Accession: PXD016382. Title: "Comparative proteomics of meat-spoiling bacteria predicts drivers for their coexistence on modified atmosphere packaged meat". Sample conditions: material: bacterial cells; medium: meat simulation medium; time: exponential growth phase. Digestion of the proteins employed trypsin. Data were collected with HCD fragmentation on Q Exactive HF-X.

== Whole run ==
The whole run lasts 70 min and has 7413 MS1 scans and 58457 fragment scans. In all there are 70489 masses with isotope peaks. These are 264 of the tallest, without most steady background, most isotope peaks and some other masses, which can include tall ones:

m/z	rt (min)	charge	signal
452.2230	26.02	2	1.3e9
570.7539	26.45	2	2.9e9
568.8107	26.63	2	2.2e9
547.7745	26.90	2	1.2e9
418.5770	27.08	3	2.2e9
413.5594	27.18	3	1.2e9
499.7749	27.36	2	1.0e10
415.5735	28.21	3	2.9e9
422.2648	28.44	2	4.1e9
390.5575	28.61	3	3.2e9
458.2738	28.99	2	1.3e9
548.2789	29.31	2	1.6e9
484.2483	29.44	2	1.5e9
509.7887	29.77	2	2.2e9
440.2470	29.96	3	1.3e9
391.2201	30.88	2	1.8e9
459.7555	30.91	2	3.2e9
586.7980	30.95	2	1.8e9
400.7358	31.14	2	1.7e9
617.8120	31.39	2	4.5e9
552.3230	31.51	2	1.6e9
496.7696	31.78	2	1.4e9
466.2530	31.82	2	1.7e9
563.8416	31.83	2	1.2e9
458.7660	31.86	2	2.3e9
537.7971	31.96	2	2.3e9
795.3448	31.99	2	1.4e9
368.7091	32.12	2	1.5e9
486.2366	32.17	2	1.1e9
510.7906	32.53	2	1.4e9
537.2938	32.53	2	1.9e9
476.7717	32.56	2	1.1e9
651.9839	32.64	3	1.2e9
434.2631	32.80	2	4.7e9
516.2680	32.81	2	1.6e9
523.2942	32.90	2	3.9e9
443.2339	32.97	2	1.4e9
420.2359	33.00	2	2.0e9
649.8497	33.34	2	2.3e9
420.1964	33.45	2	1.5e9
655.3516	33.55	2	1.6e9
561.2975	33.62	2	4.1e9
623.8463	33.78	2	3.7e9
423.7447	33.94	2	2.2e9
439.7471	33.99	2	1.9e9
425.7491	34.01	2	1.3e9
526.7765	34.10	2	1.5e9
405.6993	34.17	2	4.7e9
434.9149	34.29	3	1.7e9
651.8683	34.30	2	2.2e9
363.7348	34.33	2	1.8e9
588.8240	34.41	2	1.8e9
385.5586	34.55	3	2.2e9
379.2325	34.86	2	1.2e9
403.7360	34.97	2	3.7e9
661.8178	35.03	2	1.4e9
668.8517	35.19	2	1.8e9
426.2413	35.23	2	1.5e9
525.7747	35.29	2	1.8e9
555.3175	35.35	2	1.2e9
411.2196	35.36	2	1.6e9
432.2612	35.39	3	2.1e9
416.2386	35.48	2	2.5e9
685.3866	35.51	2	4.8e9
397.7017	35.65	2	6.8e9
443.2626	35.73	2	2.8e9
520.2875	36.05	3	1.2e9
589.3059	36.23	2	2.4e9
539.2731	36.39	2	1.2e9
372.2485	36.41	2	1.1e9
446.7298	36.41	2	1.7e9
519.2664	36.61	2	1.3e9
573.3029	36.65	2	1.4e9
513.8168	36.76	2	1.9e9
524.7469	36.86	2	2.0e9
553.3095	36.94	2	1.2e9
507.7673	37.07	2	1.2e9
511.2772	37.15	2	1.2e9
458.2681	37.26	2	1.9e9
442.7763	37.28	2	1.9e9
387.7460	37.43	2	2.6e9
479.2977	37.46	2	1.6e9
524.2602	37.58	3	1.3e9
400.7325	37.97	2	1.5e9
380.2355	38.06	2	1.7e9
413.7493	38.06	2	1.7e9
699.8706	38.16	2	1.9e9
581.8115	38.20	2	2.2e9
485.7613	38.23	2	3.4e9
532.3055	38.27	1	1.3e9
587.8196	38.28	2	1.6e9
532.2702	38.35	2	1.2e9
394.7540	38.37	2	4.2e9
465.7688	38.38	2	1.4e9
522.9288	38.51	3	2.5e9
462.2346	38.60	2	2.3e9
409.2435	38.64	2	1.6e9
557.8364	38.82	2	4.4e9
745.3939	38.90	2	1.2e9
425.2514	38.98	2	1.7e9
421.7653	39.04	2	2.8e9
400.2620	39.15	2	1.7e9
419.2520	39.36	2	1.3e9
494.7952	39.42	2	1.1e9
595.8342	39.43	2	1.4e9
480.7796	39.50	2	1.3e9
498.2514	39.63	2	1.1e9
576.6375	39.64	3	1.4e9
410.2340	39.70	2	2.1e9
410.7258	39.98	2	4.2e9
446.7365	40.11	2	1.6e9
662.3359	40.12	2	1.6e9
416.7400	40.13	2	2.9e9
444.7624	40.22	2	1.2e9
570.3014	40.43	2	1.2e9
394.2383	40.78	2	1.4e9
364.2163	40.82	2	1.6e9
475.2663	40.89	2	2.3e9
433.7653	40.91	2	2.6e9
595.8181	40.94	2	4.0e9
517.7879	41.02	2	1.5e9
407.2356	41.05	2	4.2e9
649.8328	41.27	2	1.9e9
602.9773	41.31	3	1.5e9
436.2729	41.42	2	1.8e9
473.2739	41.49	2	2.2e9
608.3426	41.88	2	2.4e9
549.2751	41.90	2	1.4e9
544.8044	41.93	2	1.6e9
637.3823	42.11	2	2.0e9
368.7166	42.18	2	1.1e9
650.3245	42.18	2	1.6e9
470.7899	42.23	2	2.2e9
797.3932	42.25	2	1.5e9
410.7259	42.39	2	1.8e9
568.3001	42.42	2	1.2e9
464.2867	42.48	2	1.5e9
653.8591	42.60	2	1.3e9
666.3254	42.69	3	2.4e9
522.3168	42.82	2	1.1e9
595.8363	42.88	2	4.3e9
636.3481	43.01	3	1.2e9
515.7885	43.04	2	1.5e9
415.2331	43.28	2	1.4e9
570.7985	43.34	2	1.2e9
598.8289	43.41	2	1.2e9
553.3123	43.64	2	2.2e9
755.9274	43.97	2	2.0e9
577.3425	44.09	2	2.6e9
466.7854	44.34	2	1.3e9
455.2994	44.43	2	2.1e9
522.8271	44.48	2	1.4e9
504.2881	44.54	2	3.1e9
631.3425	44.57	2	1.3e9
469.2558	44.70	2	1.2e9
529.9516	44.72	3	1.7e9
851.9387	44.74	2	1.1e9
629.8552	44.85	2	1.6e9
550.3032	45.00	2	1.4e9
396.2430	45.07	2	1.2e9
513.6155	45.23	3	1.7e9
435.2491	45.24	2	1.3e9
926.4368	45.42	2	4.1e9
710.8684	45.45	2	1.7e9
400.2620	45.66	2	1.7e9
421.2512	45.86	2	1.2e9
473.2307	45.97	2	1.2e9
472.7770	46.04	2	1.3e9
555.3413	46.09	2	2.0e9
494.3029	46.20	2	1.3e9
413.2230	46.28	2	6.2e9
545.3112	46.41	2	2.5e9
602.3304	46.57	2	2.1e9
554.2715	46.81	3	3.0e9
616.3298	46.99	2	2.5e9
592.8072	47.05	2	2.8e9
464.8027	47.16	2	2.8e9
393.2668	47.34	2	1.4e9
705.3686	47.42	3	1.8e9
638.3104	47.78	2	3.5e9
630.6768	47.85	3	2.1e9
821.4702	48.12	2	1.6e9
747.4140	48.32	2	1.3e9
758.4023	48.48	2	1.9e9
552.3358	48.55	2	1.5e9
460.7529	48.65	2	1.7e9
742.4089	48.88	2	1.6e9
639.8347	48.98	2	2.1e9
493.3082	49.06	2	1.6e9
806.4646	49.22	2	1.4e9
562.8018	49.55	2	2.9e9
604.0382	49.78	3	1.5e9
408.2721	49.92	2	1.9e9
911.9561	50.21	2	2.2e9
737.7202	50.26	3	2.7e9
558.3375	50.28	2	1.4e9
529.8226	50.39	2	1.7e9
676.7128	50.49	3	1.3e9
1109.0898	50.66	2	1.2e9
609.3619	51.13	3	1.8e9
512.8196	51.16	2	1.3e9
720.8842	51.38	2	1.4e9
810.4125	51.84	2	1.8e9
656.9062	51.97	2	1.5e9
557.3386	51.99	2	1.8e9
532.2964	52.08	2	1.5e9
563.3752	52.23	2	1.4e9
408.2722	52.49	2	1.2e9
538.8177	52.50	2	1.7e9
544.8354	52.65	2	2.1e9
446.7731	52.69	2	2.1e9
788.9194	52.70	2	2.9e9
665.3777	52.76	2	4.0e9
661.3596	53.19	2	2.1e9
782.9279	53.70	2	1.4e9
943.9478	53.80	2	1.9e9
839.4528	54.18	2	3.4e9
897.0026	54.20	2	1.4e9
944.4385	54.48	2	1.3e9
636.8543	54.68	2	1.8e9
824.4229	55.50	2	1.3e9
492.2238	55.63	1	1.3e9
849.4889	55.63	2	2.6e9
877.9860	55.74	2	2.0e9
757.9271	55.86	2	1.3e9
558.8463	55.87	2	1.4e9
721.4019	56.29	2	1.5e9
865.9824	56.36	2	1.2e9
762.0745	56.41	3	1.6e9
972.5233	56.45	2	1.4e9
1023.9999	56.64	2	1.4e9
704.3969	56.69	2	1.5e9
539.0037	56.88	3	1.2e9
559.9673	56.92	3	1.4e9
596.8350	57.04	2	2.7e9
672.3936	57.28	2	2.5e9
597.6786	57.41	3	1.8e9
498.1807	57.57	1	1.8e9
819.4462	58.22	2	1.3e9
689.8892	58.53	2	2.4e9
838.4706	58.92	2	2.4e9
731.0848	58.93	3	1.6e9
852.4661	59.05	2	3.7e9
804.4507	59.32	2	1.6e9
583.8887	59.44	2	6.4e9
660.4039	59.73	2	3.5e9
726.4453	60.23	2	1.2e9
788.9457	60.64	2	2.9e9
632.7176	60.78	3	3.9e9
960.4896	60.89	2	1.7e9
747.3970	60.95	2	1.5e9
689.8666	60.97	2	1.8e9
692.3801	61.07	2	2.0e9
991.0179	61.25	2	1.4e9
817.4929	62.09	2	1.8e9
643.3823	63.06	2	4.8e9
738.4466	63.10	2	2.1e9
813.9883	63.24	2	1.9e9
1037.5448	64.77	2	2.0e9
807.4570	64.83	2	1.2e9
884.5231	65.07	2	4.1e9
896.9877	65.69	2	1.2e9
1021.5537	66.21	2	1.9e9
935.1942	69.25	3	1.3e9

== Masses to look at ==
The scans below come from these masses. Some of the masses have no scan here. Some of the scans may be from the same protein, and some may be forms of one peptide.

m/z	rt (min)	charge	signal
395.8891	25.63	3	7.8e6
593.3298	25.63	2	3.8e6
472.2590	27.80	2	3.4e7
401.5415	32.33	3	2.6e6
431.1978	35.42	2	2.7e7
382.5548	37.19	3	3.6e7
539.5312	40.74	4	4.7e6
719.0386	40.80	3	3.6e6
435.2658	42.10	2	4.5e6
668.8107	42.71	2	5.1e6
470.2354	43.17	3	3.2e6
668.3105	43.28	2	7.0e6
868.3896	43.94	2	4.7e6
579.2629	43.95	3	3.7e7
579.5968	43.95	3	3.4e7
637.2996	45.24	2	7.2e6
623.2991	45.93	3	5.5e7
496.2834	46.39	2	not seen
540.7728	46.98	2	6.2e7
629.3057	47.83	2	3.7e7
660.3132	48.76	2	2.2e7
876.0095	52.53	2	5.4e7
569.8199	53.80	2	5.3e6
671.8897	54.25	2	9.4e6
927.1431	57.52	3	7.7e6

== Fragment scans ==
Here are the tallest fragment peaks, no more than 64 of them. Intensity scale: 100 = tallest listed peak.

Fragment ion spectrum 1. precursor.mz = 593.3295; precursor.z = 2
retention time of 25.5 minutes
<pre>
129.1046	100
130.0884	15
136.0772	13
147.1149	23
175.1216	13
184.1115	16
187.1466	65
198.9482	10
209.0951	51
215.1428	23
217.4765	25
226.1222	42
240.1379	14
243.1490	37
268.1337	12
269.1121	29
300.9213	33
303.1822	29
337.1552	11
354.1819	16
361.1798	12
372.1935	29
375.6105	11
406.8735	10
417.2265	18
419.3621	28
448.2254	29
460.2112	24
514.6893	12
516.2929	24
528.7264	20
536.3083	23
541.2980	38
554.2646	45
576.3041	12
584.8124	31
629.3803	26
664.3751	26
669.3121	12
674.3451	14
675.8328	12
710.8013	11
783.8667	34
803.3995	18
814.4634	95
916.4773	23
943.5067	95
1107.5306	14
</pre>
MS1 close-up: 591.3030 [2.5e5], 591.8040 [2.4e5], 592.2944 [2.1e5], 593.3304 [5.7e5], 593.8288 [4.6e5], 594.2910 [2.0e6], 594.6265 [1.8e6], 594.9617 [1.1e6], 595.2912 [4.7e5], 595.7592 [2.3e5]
Fragment annotation: 175.1216 [y1]; 226.1222 [b2-NH3]; 243.1490 [b2]; 303.1822 [y3]; 354.1819 [b3-H2O]; 372.1935 [b3]; 417.2265 [y4]; 516.2929 [y5]; 536.3083 [y10++]; 584.8124 [precursor-NH3++]; 629.3803 [y6]; 814.4634 [y8]; 943.5067 [y9]
Leading candidate: NKEGQLVNAGR
Confidence: secure
Alternative assignments: none
From: Anaerobic ribonucleoside-triphosphate reductase (nrdD, A0A291BWD3)

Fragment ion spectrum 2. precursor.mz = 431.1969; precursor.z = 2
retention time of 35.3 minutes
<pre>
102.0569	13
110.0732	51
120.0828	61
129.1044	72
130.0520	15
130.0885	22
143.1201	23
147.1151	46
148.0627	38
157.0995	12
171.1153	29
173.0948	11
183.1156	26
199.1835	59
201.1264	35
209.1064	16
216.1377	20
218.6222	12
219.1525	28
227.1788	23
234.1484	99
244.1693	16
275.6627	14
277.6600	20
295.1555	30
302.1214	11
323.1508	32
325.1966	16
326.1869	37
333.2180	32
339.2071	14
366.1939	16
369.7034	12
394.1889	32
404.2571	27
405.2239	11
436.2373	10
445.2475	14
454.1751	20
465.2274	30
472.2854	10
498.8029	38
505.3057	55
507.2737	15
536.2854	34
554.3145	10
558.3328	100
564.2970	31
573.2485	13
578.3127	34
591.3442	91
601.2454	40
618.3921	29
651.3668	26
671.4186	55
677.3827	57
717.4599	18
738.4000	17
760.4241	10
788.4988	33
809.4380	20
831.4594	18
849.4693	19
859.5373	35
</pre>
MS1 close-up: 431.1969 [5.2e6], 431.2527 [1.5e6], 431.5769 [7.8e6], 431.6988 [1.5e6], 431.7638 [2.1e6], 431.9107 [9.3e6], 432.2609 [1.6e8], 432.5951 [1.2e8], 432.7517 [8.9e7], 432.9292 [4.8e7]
Fragment annotation: 110.0732 [Imm-H]; 120.0828 [Imm-F]; 130.0520 [y1-H2O]; 148.0627 [y1]; 454.1751 [b5]; 601.2454 [b6]
Leading candidate: HSGGDFIE
Confidence: uncertain
Alternative assignments: none
From: Anaerobic ribonucleoside-triphosphate reductase (nrdD, A0A291BWD3), if the peptide is right

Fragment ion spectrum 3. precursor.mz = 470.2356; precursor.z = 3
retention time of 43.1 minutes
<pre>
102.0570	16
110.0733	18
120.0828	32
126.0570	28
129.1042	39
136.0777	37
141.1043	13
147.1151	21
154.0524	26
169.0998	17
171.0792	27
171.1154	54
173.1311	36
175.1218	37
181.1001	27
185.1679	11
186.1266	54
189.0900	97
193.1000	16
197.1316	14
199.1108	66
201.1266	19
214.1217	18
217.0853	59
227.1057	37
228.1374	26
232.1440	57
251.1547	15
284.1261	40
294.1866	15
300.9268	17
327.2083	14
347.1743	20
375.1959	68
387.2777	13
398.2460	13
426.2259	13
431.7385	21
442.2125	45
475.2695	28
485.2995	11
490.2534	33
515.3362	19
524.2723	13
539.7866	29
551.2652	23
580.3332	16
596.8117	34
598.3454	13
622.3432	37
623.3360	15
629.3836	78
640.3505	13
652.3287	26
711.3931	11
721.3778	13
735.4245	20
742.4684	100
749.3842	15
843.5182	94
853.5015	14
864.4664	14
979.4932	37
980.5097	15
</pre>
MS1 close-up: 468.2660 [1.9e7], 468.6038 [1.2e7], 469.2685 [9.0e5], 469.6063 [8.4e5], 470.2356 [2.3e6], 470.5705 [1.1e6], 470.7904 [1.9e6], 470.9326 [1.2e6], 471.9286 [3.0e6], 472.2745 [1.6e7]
Fragment annotation: 102.0570 [Imm-E]; 120.0828 [Imm-F]; 175.1218 [y1]; 189.0900 [a2]; 217.0853 [b2]; 232.1440 [y2]; 347.1743 [y3]; 475.2695 [y4]; 490.2534 [y8++]; 539.7866 [y9++]; 596.8117 [y10++]; 622.3432 [y5]; 652.3287 [y11-H2O++]; 735.4245 [y6]; 864.4664 [y7]; 979.4932 [y8]
Leading candidate: SENVDELFKDGR
Confidence: secure
Alternative assignments: none
From: Anaerobic ribonucleoside-triphosphate reductase (nrdD, A0A291BWD3)
Likely interfering peptide: PTINQLVR, charge 2, m/z 470.79; its peaks: 199.1108 [b2]; 387.2777 [y3]; 515.3362 [y4]; 629.3836 [y5]; 742.4684 [y6]; 843.5182 [y7]

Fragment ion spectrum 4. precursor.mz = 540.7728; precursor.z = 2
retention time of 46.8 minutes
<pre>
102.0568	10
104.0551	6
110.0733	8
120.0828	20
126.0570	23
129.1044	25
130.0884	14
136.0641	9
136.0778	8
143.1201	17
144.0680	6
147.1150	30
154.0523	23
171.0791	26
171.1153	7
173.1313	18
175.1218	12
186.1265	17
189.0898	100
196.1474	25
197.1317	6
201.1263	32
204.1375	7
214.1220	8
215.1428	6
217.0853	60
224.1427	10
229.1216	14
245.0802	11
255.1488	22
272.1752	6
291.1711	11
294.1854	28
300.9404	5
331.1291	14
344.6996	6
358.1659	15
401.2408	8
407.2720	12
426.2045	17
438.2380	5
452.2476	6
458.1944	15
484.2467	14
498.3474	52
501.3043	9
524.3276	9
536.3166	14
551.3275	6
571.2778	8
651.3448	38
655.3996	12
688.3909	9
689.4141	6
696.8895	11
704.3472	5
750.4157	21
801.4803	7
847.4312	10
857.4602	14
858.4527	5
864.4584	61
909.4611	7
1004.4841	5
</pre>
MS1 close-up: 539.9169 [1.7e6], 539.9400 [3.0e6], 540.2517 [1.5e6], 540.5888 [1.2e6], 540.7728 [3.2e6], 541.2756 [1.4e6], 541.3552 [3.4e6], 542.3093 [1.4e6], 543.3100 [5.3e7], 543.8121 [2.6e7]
Against scan 3, the neutral mass is about 328.15 Da lighter. Recurring here: scan 3's b2. Moved by the same mass: scan 3's y4 to 147.1150 (y1 here), y5 to 294.1854 (y2 here), y6 to 407.2720 (y3 here), y7 to 536.3166 (y4 here), y8 to 651.3448 (y5 here).
Fragment annotation: 102.0568 [Imm-E]; 120.0828 [Imm-F]; 129.1044 [y1-H2O]; 130.0884 [y1-NH3]; 147.1150 [y1]; 186.1265 [internal NV-CO]; 189.0898 [a2]; 214.1220 [internal NV]; 217.0853 [b2]; 245.0802 [internal DE]; 294.1854 [y2]; 331.1291 [b3]; 358.1659 [internal DEL]; 407.2720 [y3]; 458.1944 [internal ENVD]; 536.3166 [y4]; 651.3448 [y5]; 750.4157 [y6]; 847.4312 [y7-NH3]; 864.4584 [y7]
Leading candidate: SENVDELFK
Confidence: secure
Alternative assignments: none
From: Anaerobic ribonucleoside-triphosphate reductase (nrdD, A0A291BWD3)

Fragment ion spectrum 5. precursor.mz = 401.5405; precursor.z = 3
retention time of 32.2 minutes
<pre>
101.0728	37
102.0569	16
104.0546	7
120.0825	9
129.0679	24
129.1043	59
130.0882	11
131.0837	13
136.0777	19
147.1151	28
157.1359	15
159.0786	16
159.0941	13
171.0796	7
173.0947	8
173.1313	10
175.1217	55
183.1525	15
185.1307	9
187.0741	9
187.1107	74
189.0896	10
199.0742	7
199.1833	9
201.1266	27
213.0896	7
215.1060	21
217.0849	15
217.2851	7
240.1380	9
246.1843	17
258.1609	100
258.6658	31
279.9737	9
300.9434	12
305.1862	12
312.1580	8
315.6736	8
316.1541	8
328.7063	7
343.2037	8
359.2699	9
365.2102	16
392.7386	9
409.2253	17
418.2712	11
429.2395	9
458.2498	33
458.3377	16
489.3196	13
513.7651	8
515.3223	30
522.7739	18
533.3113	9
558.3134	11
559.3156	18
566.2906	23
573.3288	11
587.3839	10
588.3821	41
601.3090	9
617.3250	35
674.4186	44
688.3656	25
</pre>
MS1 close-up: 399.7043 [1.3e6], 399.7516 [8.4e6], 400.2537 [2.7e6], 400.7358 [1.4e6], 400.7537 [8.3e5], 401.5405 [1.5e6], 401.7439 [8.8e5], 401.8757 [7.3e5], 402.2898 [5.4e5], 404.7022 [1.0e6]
Fragment annotation: 102.0569 [Imm-E]; 131.0837 [a2]; 159.0786 [b2]; 159.0941 [Imm-W]; 175.1217 [y1]; 258.1609 [y4++]; 312.1580 [internal VDP]; 315.6736 [y5++]; 365.2102 [y6++]; 458.2498 [y7++]; 513.7651 [y8-H2O++]; 522.7739 [y8++]; 566.2906 [y9++]
Leading candidate: ASEWVDPSRR
Confidence: secure
Alternative assignments: none
From: Anaerobic ribonucleoside-triphosphate reductase (nrdD, A0A291BWD3)

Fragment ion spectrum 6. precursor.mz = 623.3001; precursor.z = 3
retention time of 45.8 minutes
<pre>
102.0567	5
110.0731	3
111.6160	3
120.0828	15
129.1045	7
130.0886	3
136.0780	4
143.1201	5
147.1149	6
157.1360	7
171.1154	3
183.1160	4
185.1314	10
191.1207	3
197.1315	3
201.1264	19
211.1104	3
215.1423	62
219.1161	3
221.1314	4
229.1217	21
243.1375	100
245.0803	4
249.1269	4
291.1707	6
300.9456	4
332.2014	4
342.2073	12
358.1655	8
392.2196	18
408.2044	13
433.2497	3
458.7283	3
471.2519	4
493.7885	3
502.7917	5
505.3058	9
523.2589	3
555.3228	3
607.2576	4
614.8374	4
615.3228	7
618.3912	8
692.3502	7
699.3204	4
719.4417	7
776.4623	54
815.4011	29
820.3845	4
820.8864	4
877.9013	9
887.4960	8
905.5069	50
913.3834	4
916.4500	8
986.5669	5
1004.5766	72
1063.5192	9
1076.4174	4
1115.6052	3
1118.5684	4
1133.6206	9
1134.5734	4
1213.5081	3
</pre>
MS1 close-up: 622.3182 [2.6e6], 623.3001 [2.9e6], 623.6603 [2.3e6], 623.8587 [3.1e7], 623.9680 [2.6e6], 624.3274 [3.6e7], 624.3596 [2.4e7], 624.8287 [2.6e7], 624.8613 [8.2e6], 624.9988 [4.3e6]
Fragment annotation: 102.0567 [Imm-E]; 110.0731 [Imm-H]; 129.1045 [y1-H2O]; 130.0886 [y1-NH3]; 136.0780 [Imm-Y]; 147.1149 [y1]; 201.1264 [a2]; 211.1104 [b2-H2O]; 229.1217 [b2]; 358.1655 [b3]; 471.2519 [b4]; 607.2576 [y9++]; 699.3204 [y11++]; 820.3845 [y13++]; 820.8864 [y13++ 13C]; 877.9013 [y14++]; 913.3834 [y7]; 1213.5081 [y9]
Leading candidate: IDEILAHYAEC(cam)NYEK
Confidence: probable
Alternative assignments: none
From: Anaerobic ribonucleoside-triphosphate reductase (nrdD, A0A291BWD3)
Likely interfering peptide: LEVEGTLITGSK, charge 2, m/z 623.86; its peaks: 243.1375 [b2]; 291.1707 [y3]; 342.2073 [b3]; 392.2196 [y4]; 505.3058 [y5]; 618.3912 [y6]; 719.4417 [y7]; 776.4623 [y8]; 905.5069 [y9]; 1004.5766 [y10]; 1133.6206 [y11]

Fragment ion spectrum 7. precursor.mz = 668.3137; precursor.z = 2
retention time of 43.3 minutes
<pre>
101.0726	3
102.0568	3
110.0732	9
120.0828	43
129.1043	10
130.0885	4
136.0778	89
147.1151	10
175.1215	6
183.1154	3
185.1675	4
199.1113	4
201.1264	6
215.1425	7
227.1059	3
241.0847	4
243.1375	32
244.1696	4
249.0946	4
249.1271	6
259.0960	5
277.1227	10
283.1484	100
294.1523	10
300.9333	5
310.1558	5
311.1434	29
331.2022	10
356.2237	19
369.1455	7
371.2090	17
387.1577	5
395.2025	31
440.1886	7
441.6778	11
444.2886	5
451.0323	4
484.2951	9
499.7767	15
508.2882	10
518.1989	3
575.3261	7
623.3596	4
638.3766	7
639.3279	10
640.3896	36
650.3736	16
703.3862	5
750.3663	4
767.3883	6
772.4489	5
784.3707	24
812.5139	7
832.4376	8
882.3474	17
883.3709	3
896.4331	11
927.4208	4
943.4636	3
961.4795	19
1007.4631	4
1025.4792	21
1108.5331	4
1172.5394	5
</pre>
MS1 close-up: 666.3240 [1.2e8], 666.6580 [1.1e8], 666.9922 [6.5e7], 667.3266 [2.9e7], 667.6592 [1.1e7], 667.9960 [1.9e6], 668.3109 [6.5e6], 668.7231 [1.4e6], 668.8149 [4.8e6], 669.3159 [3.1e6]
Fragment annotation: 101.0726 [Imm-Q]; 102.0568 [Imm-E]; 120.0828 [Imm-F]; 129.1043 [y1-H2O]; 130.0885 [y1-NH3]; 136.0778 [Imm-Y]; 147.1151 [y1]; 215.1425 [internal IT]; 241.0847 [internal EE-H2O]; 249.0946 [internal TM(ox)]; 259.0960 [internal EE]; 277.1227 [y2-NH3]; 283.1484 [a2]; 294.1523 [y2]; 311.1434 [b2]; 331.2022 [y3-CH4SO]; 369.1455 [internal EEQ-H2O]; 387.1577 [internal EEQ]; 395.2025 [y3]; 440.1886 [b3]; 444.2886 [y4-CH4SO]; 508.2882 [y4]; 518.1989 [internal EEQM]; 575.3261 [y5-CH4SO]; 639.3279 [y5]; 703.3862 [y6-CH4SO]; 750.3663 [y6-NH3]; 767.3883 [y6]; 832.4376 [y7-CH4SO]; 896.4331 [y7]; 961.4795 [y8-CH4SO]; 1007.4631 [y8-H2O]; 1025.4792 [y8]; 1172.5394 [y9]
Leading candidate: YFEEQMITM(ox)K
Confidence: secure
Alternative assignments: none
From: Anaerobic ribonucleoside-triphosphate reductase (nrdD, A0A291BWD3)

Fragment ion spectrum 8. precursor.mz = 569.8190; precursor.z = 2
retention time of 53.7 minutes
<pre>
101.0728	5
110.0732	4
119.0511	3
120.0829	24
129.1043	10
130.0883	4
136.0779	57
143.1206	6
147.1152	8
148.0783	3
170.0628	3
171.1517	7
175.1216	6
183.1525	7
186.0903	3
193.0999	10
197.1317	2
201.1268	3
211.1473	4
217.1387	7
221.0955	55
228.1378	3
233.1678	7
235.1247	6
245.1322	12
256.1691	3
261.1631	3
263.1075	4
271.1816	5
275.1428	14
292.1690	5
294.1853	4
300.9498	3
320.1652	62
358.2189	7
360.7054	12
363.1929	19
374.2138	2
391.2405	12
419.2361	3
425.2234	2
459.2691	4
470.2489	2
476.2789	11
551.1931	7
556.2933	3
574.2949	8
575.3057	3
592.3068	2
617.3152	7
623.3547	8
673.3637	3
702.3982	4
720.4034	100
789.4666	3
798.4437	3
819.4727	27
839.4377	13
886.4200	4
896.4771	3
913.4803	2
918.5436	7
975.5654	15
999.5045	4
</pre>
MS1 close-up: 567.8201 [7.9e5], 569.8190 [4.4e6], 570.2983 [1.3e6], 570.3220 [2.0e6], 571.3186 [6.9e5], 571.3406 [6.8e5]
Fragment annotation: 120.0829 [Imm-F]; 129.1043 [y1-H2O]; 130.0883 [y1-NH3]; 136.0779 [Imm-Y]; 147.1152 [y1]; 193.0999 [a2]; 197.1317 [internal VP]; 217.1387 [internal PF-CO]; 221.0955 [b2]; 233.1678 [internal FI-CO]; 245.1322 [internal PF]; 256.1691 [internal GVV]; 261.1631 [internal FI]; 292.1690 [a3]; 320.1652 [b3]; 358.2189 [internal PFI]; 360.7054 [y6++]; 363.1929 [y3]; 391.2405 [a4]; 419.2361 [b4]; 459.2691 [internal PFIT]; 476.2789 [y4]; 574.2949 [internal PFITD]; 623.3547 [y5]; 702.3982 [y6-H2O]; 720.4034 [y6]; 819.4727 [y7]; 918.5436 [y8]; 975.5654 [y9]
Leading candidate: YGVVPFITDK
Confidence: secure
Alternative assignments: none
From: Anaerobic ribonucleoside-triphosphate reductase (nrdD, A0A291BWD3)

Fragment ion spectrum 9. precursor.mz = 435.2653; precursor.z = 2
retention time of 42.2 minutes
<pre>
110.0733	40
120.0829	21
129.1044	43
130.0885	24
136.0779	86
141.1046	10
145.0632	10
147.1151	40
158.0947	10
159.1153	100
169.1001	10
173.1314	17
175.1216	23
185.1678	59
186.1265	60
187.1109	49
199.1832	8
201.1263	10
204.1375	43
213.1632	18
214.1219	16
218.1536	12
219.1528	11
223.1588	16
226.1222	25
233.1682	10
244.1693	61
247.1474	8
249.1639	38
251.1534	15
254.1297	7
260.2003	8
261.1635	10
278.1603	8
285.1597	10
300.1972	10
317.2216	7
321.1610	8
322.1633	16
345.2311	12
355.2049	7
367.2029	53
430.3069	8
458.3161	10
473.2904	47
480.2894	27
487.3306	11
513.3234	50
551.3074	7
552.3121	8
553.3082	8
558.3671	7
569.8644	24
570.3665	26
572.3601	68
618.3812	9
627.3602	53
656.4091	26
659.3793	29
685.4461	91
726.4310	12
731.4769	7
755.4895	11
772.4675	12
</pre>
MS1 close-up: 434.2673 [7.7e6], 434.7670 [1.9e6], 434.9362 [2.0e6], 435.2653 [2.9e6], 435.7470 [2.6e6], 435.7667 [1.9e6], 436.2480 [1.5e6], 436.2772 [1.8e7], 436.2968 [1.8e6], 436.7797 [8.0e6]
Fragment annotation: 129.1044 [y1-H2O]; 130.0885 [y1-NH3]; 147.1151 [y1]; 201.1263 [y2-NH3]; 218.1536 [y2]; 244.1693 [y5++]; 300.1972 [y3-NH3]; 317.2216 [y3]; 430.3069 [y4]; 487.3306 [y5]; 553.3082 [b6]; 558.3671 [y6]; 755.4895 [y8-NH3]
Leading candidate: D(-h2o)LTAGIVAK
Confidence: outside chance
Alternative assignments: DLT(-h2o)AGIVAK (outside chance)
From: Anaerobic ribonucleoside-triphosphate reductase (nrdD, A0A291BWD3), if the peptide is right

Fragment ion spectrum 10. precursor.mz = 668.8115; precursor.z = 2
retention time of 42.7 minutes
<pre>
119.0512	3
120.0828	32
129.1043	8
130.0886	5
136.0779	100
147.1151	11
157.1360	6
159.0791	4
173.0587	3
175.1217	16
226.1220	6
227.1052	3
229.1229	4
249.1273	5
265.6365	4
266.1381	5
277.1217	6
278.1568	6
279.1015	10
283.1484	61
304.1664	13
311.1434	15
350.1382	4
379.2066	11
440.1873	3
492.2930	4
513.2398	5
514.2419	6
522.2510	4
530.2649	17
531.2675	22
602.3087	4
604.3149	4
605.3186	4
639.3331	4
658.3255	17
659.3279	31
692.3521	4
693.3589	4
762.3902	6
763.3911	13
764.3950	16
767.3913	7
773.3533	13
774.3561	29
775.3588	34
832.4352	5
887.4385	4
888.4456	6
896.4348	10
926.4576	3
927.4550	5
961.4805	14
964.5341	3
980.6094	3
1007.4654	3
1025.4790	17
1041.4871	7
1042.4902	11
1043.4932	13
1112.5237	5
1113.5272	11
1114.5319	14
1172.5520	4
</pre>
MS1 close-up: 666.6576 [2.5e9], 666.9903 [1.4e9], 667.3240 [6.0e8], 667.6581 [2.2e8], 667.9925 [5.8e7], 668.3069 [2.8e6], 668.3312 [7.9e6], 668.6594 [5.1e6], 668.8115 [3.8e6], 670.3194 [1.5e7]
Fragment annotation: 120.0828 [Imm-F]; 129.1043 [y1-H2O]; 130.0886 [y1-NH3]; 136.0779 [Imm-Y]; 147.1151 [y1]; 249.1273 [internal FE-CO]; 277.1217 [internal FE]; 278.1568 [y2]; 283.1484 [a2]; 311.1434 [b2]; 379.2066 [y3]; 440.1873 [b3]; 492.2930 [y4]; 513.2398 [y8++]; 639.3331 [y5]; 767.3913 [y6]; 832.4352 [y7-CH4SO]; 896.4348 [y7]; 961.4805 [y8-CH4SO]; 1007.4654 [y8-H2O]; 1025.4790 [y8]; 1172.5520 [y9]
Leading candidate: YFEEQM(ox)ITMK via the M+1 peak
Confidence: secure
Alternative assignments: none
From: Anaerobic ribonucleoside-triphosphate reductase (nrdD, A0A291BWD3)

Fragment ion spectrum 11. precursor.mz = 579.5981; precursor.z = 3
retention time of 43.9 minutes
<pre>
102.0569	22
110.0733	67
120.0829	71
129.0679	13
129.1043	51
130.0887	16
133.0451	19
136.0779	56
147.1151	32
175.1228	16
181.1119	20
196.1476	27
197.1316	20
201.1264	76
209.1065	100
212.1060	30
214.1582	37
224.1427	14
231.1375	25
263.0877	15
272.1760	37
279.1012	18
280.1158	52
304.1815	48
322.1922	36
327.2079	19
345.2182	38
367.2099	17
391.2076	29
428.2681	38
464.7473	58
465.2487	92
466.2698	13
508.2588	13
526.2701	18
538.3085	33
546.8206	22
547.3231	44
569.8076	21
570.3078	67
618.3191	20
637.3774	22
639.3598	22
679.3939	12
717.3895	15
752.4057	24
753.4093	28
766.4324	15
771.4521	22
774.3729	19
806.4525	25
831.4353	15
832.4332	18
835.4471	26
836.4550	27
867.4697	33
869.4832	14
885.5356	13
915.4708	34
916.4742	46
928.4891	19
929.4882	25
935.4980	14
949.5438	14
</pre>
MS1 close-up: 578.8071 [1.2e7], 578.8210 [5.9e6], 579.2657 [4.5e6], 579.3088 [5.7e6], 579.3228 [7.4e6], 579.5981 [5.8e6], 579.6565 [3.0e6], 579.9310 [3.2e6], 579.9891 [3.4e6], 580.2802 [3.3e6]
Fragment annotation: 120.0829 [Imm-F]; 130.0887 [y1-NH3]; 133.0451 [a1]; 147.1151 [y1]; 231.1375 [y2-NH3]; 280.1158 [a2]; 327.2079 [y3-H2O]; 345.2182 [y3]; 806.4525 [y7]; 935.4980 [y8]
Leading candidate: C(cam)FEC(cam)GFEGEFKPTK via the M+1 peak
Confidence: uncertain
Alternative assignments: none
From: Anaerobic ribonucleoside-triphosphate reductase (nrdD, A0A291BWD3), if the peptide is right

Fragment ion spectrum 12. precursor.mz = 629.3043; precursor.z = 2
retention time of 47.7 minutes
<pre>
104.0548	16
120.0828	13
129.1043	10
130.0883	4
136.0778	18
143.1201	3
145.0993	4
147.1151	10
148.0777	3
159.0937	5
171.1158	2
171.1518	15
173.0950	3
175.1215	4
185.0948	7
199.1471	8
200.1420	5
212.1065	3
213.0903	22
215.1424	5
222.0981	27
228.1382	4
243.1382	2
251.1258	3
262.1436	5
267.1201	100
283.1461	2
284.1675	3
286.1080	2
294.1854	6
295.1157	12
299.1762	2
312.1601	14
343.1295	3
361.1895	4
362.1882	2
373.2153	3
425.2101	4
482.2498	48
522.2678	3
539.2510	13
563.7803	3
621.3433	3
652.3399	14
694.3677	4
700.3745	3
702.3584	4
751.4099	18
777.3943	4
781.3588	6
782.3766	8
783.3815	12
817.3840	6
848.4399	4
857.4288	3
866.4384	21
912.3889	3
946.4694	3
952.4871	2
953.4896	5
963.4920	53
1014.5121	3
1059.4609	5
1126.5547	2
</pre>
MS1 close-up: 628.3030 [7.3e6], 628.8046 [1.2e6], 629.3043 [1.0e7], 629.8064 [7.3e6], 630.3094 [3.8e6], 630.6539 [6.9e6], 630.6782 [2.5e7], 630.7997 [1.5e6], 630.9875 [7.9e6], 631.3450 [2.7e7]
Fragment annotation: 104.0548 [Imm-M]; 129.1043 [y1-H2O]; 130.0883 [y1-NH3]; 136.0778 [Imm-Y]; 147.1151 [y1]; 185.0948 [internal PD-CO]; 200.1420 [internal LN-CO]; 213.0903 [internal PD]; 228.1382 [internal LN]; 262.1436 [y2]; 267.1201 [a2]; 295.1157 [b2]; 312.1601 [internal PDV]; 425.2101 [y3]; 482.2498 [y8++]; 539.2510 [y4]; 563.7803 [y9++]; 652.3399 [y5]; 702.3584 [internal PDVLNY]; 751.4099 [y6]; 866.4384 [y7]; 946.4694 [y8-NH3]; 963.4920 [y8]; 1126.5547 [y9]
Leading candidate: MYPDVLNYDK
Confidence: secure
Alternative assignments: none
From: Anaerobic ribonucleoside-triphosphate reductase (nrdD, A0A291BWD3)

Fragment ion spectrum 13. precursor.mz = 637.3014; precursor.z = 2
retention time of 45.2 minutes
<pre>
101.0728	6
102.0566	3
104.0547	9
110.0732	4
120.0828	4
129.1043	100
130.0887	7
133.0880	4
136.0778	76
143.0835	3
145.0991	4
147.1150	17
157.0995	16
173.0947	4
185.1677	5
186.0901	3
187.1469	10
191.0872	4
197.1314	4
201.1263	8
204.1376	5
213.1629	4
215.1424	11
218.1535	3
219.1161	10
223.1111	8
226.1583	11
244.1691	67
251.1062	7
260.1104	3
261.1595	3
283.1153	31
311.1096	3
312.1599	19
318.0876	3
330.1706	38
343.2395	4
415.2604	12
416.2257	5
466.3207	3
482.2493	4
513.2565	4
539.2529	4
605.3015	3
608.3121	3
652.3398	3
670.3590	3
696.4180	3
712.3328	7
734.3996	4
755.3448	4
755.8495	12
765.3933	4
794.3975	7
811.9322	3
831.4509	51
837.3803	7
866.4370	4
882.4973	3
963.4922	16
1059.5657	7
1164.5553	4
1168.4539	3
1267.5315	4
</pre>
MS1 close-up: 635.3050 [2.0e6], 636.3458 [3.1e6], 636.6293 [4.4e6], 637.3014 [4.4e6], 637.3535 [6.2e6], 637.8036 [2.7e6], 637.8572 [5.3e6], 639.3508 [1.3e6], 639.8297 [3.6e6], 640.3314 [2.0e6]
Relative to scan 12, the neutral mass is about 15.99 Da heavier. Recurring here: that scan's y1, y4, y5, y7, y8 and y8++. Moved by the same mass: that scan's b2 to 311.1096.
Fragment annotation: 104.0547 [Imm-M]; 129.1043 [y1-H2O]; 130.0887 [y1-NH3]; 136.0778 [Imm-Y]; 147.1150 [y1]; 283.1153 [a2]; 311.1096 [b2]; 312.1599 [internal PDV]; 482.2493 [y8++]; 539.2529 [y4]; 605.3015 [precursor-CH4SO++]; 652.3398 [y5]; 866.4370 [y7]; 963.4922 [y8]
Leading candidate: M(ox)YPDVLNYDK
Confidence: secure
Alternative assignments: none
From: Anaerobic ribonucleoside-triphosphate reductase (nrdD, A0A291BWD3)
Likely interfering peptide: ITDIPMANVATK, charge 2, m/z 637.36; its peaks: 215.1424 [b2]; 330.1706 [b3]; 734.3996 [y7]; 831.4509 [y8]; 1059.5657 [y10]

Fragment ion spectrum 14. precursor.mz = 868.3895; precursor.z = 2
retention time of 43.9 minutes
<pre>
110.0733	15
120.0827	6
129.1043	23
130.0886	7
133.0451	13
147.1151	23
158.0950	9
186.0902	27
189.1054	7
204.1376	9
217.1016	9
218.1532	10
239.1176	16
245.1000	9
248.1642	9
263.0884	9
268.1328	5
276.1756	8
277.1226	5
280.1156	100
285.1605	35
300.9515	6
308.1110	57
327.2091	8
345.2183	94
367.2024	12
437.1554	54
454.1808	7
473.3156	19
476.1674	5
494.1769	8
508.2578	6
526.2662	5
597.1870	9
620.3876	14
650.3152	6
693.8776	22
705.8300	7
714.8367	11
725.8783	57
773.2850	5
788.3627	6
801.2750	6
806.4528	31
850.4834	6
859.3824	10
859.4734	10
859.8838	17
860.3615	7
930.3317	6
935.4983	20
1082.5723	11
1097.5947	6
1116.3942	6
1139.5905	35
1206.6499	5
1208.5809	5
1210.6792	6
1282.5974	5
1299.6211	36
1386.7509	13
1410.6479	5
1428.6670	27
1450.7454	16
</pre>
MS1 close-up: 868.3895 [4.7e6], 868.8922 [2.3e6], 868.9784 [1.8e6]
Fragment annotation: 120.0827 [Imm-F]; 129.1043 [y1-H2O]; 130.0886 [y1-NH3]; 133.0451 [a1]; 147.1151 [y1]; 248.1642 [y2]; 276.1756 [internal FK]; 277.1226 [internal FE]; 280.1156 [a2]; 308.1110 [b2]; 327.2091 [y3-H2O]; 345.2183 [y3]; 437.1554 [b3]; 473.3156 [y4]; 494.1769 [internal FEC(cam)G]; 597.1870 [b4]; 620.3876 [y5]; 650.3152 [y11++]; 705.8300 [y12-H2O++]; 714.8367 [y12++]; 773.2850 [a6]; 801.2750 [b6]; 806.4528 [y7]; 859.3824 [precursor-H2O++]; 859.8838 [precursor-NH3++]; 930.3317 [b7]; 935.4983 [y8]; 1082.5723 [y9]; 1116.3942 [b9]; 1139.5905 [y10]; 1282.5974 [y11-NH3]; 1299.6211 [y11]; 1410.6479 [y12-H2O]; 1428.6670 [y12]
Leading candidate: C(cam)FEC(cam)GFEGEFKPTK
Confidence: secure
Alternative assignments: none
From: Anaerobic ribonucleoside-triphosphate reductase (nrdD, A0A291BWD3)

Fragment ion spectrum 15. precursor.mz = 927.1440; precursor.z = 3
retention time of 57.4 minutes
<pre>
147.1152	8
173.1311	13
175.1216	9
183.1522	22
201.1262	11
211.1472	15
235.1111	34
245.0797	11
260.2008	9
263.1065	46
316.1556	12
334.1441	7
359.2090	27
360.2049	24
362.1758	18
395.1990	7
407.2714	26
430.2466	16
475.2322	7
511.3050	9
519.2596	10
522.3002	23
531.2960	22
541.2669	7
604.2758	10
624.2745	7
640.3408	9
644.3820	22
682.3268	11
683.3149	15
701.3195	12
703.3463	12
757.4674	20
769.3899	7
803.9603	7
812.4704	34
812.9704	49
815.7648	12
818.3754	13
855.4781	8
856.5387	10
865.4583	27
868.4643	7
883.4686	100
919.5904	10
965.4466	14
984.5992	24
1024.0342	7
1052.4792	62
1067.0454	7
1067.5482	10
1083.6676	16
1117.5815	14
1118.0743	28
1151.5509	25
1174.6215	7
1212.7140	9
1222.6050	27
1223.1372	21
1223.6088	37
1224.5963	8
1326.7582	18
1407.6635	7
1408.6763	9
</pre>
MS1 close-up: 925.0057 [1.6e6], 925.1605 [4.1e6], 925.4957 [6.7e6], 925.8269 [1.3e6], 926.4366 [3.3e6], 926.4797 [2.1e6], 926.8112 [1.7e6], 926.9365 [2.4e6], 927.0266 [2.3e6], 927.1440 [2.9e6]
Fragment annotation: 147.1152 [y1]; 235.1111 [a2]; 260.2008 [y2]; 263.1065 [b2]; 334.1441 [b3]; 511.3050 [y4]; 919.5904 [y8]; 1067.0454 [y18++]; 1067.5482 [y18++ 13C]; 1117.5815 [y19++]; 1118.0743 [y19++ 13C]
Leading candidate: DFAPLTSGGFIHYC(cam)EYPVLVHNLK via the M+2 peak
Confidence: probable
Alternative assignments: none
From: Anaerobic ribonucleoside-triphosphate reductase (nrdD, A0A291BWD3)

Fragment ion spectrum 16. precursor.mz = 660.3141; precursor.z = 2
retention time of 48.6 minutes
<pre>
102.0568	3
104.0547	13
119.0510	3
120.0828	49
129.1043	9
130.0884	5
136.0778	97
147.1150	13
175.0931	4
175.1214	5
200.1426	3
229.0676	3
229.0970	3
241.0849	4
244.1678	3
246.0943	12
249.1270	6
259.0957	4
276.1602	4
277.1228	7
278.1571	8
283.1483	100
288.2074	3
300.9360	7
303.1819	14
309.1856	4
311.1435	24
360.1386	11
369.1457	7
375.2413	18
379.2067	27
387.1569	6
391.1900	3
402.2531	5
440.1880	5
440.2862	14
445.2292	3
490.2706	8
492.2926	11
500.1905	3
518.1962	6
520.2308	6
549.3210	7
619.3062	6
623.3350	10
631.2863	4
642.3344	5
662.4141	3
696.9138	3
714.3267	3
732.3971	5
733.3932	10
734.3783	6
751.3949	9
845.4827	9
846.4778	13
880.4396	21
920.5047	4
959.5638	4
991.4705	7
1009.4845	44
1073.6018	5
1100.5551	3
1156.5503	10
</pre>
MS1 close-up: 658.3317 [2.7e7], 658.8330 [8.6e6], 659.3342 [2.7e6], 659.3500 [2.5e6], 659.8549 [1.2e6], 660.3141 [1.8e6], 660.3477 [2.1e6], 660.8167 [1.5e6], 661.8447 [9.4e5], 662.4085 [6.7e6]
Against scan 7, this peptide measures about 16.00 Da lighter. Recurring here: scan 7's b2, b3 and y1. Moved by the same mass: that scan's y2 to 278.1571, y3 to 379.2067, y4 to 492.2926, y5 to 623.3350, y6 to 751.3949.
Fragment annotation: 102.0568 [Imm-E]; 104.0547 [Imm-M]; 120.0828 [Imm-F]; 129.1043 [y1-H2O]; 130.0884 [y1-NH3]; 136.0778 [Imm-Y]; 147.1150 [y1]; 241.0849 [internal EE-H2O]; 249.1270 [internal FE-CO]; 259.0957 [internal EE]; 277.1228 [internal FE]; 278.1571 [y2]; 283.1483 [a2]; 311.1435 [b2]; 369.1457 [internal EEQ-H2O]; 379.2067 [y3]; 387.1569 [internal EEQ]; 440.1880 [b3]; 492.2926 [y4]; 518.1962 [internal EEQM]; 623.3350 [y5]; 751.3949 [y6]; 880.4396 [y7]; 991.4705 [y8-H2O]; 1009.4845 [y8]; 1156.5503 [y9]
Leading candidate: YFEEQMITMK
Confidence: secure
Alternative assignments: none
From: Anaerobic ribonucleoside-triphosphate reductase (nrdD, A0A291BWD3)

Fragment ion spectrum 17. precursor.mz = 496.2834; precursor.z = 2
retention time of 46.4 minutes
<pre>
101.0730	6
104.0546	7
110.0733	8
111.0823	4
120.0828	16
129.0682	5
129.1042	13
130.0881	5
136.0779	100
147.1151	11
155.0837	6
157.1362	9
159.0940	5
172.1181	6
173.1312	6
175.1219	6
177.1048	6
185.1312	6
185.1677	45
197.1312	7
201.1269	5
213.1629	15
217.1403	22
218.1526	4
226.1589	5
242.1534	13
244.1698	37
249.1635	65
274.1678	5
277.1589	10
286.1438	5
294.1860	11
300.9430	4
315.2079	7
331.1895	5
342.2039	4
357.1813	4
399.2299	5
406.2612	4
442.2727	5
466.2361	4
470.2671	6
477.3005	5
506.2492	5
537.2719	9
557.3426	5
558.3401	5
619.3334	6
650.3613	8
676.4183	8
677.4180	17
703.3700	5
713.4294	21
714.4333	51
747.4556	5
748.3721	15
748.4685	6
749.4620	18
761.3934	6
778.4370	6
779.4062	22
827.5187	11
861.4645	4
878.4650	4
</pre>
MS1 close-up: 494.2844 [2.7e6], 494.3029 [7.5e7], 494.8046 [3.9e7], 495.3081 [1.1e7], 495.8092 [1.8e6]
Fragment annotation: 120.0828 [Imm-F]; 129.1042 [y1-H2O]; 130.0881 [y1-NH3]; 147.1151 [y1]; 185.1677 [a2]; 213.1629 [b2]; 242.1534 [internal IAG]; 277.1589 [y2-NH3]; 294.1860 [y2]; 342.2039 [b3]; 357.1813 [internal IAGD]; 466.2361 [y4]; 537.2719 [y5]; 650.3613 [y6]; 761.3934 [y7-H2O]; 779.4062 [y7]
Leading candidate: LVEIAGDFK
Confidence: secure
Alternative assignments: none
From: Anaerobic ribonucleoside-triphosphate reductase (nrdD, A0A291BWD3)
Likely interfering peptide: MIELAMER, charge 2, m/z 496.76; its peaks: 175.1219 [y1]; 506.2492 [y4]; 619.3334 [y5]; 748.3721 [y6]; 861.4645 [y7]

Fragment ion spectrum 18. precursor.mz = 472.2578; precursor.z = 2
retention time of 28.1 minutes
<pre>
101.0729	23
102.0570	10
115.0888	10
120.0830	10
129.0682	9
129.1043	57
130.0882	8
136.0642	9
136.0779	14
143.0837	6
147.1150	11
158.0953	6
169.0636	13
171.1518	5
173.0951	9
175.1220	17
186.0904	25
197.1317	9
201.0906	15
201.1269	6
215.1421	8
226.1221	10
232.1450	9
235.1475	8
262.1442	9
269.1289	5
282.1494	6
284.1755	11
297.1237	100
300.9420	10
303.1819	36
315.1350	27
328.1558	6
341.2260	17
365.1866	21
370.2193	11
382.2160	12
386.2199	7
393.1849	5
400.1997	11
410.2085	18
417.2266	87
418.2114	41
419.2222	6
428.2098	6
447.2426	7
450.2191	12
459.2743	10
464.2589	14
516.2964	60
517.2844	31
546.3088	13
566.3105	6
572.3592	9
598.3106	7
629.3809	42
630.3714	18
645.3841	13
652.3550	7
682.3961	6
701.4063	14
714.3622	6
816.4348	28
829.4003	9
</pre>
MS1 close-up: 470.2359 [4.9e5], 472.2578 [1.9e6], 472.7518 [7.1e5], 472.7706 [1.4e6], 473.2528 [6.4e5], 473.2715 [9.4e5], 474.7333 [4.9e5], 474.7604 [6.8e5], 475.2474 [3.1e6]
Relative to scan 1, the neutral mass is about 242.14 Da lighter. Recurring here: scan 1's y1, y3, y4, y5 and y6.
Fragment annotation: 101.0729 [Imm-Q]; 102.0570 [a1]; 129.0682 [internal AG]; 158.0953 [y1-NH3]; 169.0636 [b2-H2O]; 175.1220 [y1]; 186.0904 [internal GQ]; 232.1450 [y2]; 297.1237 [b3-H2O]; 303.1819 [y3]; 315.1350 [b3]; 341.2260 [internal QLV]; 400.1997 [y4-NH3]; 410.2085 [b4-H2O]; 417.2266 [y4]; 516.2964 [y5]; 629.3809 [y6]
Leading candidate: EGQLVNAGR
Confidence: secure
Alternative assignments: none
From: Anaerobic ribonucleoside-triphosphate reductase (nrdD, A0A291BWD3)

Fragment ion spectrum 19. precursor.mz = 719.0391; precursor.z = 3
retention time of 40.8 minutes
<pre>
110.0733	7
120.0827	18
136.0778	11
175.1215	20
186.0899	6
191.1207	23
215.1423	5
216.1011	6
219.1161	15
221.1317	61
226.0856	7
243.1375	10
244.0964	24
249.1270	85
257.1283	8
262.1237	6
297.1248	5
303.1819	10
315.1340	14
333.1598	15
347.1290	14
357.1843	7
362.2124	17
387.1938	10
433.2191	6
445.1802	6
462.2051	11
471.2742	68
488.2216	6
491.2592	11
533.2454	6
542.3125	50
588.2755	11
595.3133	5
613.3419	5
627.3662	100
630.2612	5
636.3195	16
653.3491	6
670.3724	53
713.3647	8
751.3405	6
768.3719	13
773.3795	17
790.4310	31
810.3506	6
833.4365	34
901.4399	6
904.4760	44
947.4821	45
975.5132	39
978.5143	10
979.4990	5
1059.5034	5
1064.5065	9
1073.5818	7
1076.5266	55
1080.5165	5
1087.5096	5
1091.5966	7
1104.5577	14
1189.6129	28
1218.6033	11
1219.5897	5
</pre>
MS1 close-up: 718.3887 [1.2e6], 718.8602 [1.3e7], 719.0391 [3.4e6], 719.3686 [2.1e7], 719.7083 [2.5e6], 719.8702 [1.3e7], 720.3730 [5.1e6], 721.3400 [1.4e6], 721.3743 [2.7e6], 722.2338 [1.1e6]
Fragment annotation: 110.0733 [Imm-H]; 120.0827 [Imm-F]; 136.0778 [Imm-Y]; 175.1215 [y1]; 219.1161 [b4-NH3++]; 387.1938 [y7++]; 433.2191 [b8++]; 636.3195 [y6]; 713.3647 [precursor-NH3+++]; 751.3405 [b7-NH3]; 768.3719 [b7]; 773.3795 [y7]; 901.4399 [y8]; 978.5143 [b9]; 1064.5065 [y9]; 1073.5818 [b10-H2O]; 1091.5966 [b10]
Leading candidate: EARPENAPILYQHGAFGER
Confidence: probable
Alternative assignments: none
From: Anaerobic ribonucleoside-triphosphate reductase (nrdD, A0A291BWD3)
Likely interfering peptide: AFNEANYPNLQR, charge 2, m/z 718.86; its peaks: 303.1819 [y2]; 333.1598 [b3]; 462.2051 [b4]; 533.2454 [b5]; 627.3662 [y5]; 790.4310 [y6]; 810.3506 [b7]; 904.4760 [y7]; 975.5132 [y8]; 1104.5577 [y9]; 1218.6033 [y10]

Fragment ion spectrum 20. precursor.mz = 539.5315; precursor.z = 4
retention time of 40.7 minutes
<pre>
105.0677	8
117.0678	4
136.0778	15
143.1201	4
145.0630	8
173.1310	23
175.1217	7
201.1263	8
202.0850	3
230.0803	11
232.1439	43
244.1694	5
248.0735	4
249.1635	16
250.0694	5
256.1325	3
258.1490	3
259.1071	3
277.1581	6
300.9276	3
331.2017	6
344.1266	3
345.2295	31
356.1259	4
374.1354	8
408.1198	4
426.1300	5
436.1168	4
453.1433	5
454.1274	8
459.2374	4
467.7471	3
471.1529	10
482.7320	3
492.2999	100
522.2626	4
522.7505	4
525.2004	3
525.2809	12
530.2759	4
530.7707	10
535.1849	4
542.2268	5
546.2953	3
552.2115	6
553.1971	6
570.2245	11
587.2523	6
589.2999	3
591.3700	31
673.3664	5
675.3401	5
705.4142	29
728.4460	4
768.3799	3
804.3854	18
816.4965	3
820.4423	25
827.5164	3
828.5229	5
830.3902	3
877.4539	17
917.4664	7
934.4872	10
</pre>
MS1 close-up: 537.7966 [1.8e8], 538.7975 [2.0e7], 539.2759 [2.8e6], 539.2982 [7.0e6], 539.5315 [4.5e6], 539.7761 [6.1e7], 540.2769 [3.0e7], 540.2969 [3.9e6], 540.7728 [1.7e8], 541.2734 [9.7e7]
Fragment annotation: 136.0778 [Imm-Y]; 175.1217 [y1]; 546.2953 [b10++]; 589.2999 [y10++]; 917.4664 [b17-H2O++]
Leading candidate: EARPENAPILYQHGAFGER
Confidence: uncertain
Alternative assignments: none
From: Anaerobic ribonucleoside-triphosphate reductase (nrdD, A0A291BWD3), if the peptide is right

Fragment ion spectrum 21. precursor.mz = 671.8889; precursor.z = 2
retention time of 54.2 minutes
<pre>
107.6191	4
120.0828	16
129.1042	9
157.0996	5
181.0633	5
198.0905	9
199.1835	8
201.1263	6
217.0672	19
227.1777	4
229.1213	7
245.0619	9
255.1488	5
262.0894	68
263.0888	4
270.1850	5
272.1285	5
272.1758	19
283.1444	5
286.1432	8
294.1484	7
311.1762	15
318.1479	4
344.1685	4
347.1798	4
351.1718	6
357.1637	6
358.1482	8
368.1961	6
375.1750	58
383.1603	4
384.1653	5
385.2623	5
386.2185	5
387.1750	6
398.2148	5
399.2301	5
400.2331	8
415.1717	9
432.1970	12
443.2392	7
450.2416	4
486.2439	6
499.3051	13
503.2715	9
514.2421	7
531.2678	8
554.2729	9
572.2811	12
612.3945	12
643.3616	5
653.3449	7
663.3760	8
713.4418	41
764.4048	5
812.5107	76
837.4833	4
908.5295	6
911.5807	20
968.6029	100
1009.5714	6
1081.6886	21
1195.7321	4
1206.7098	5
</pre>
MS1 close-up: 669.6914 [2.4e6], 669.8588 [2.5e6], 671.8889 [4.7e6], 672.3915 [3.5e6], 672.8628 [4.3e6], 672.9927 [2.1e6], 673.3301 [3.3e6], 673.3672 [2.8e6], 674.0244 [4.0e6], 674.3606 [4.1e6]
Fragment annotation: 129.1042 [internal GV-CO]; 157.0996 [internal GV]; 198.0905 [b2-CH4SO]; 201.1263 [internal VT]; 245.0619 [b2-NH3]; 255.1488 [y2-NH3]; 262.0894 [b2]; 270.1850 [internal LGV]; 272.1758 [y2]; 311.1762 [b3-CH4SO]; 347.1798 [a3]; 357.1637 [b3-H2O]; 358.1482 [b3-NH3]; 368.1961 [b4-CH4SO]; 375.1750 [b3]; 385.2623 [y3]; 415.1717 [b4-NH3]; 432.1970 [b4]; 499.3051 [y4]; 503.2715 [a5]; 514.2421 [b5-NH3]; 531.2678 [b5]; 612.3945 [y5]; 663.3760 [precursor-NH3++]; 713.4418 [y6]; 812.5107 [y7]; 911.5807 [y8]; 968.6029 [y9]; 1081.6886 [y10]; 1195.7321 [y11]
Leading candidate: M(ox)NLGVVTLNLPR
Confidence: secure
Alternative assignments: none
From: Anaerobic ribonucleoside-triphosphate reductase (nrdD, A0A291BWD3)

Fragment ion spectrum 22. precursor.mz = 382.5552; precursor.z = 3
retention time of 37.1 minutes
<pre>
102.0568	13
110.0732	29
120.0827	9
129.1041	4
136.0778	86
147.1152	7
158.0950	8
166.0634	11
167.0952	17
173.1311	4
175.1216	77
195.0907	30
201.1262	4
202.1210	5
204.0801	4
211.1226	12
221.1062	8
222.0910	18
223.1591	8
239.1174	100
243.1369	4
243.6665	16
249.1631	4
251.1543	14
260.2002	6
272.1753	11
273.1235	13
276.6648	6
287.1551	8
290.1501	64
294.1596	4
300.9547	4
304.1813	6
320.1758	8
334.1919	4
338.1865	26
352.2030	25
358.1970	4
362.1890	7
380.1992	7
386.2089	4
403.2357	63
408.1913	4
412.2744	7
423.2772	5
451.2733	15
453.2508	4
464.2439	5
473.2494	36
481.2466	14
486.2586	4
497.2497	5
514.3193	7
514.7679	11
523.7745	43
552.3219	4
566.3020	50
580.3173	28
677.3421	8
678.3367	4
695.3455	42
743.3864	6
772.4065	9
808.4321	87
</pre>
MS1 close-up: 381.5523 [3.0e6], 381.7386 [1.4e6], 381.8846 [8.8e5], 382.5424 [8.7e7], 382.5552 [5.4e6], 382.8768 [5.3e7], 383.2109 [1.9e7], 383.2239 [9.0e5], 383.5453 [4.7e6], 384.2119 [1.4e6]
Fragment annotation: 102.0568 [Imm-E]; 120.0827 [Imm-F]; 129.1041 [y1-H2O]; 147.1152 [y1]; 260.2002 [y2]; 287.1551 [b2-NH3]; 304.1813 [b2]; 358.1970 [y3-NH3]; 486.2586 [y4-NH3]; 514.3193 [b4]
Leading candidate: FRPLEQDIK
Confidence: probable
Alternative assignments: none
From: Anaerobic ribonucleoside-triphosphate reductase (nrdD, A0A291BWD3)

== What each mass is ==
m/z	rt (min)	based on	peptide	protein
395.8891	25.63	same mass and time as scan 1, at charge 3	NKEGQLVNAGR	nrdD
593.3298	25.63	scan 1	NKEGQLVNAGR	nrdD
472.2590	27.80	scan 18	EGQLVNAGR	nrdD
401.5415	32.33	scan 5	ASEWVDPSRR	nrdD
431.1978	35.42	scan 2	HSGGDFIE (only a guess)	nrdD, if the peptide is right
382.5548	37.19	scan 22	FRPLEQDIK	nrdD
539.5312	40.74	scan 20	EARPENAPILYQHGAFGER (only a guess)	nrdD, if the peptide is right
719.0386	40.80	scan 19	EARPENAPILYQHGAFGER	nrdD
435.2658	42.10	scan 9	D(-h2o)LTAGIVAK (only a guess)	nrdD, if the peptide is right
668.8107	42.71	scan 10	YFEEQM(ox)ITMK via the M+1 peak	nrdD
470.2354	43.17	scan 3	SENVDELFKDGR	nrdD
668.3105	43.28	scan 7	YFEEQMITM(ox)K	nrdD
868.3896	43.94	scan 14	C(cam)FEC(cam)GFEGEFKPTK	nrdD
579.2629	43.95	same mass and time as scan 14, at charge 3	C(cam)FEC(cam)GFEGEFKPTK	nrdD
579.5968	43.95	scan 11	C(cam)FEC(cam)GFEGEFKPTK via the M+1 peak (uncertain)	nrdD, if the peptide is right
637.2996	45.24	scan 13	M(ox)YPDVLNYDK	nrdD
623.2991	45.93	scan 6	IDEILAHYAEC(cam)NYEK	nrdD
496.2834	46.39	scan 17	LVEIAGDFK	nrdD
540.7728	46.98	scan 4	SENVDELFK	nrdD
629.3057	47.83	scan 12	MYPDVLNYDK	nrdD
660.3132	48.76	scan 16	YFEEQMITMK	nrdD
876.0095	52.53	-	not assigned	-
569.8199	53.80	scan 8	YGVVPFITDK	nrdD
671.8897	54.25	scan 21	M(ox)NLGVVTLNLPR	nrdD
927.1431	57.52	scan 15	DFAPLTSGGFIHYC(cam)EYPVLVHNLK via the M+2 peak	nrdD

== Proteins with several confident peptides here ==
- Scans 1, 3, 4, 5, 6, 7, 8, 10, 12, 13, 14, 15, 16, 17, 18, 19, 21 and 22: 15 peptides of Anaerobic ribonucleoside-triphosphate reductase (nrdD, A0A291BWD3). These scans cover residues 7-15, 139-153, 158-167, 273-291, 305-327, 342-351, 363-381, 385-396, 472-481, 507-530 and 555-568 of its 623 residues. Scans 2, 9, 11 and 20 may belong here too.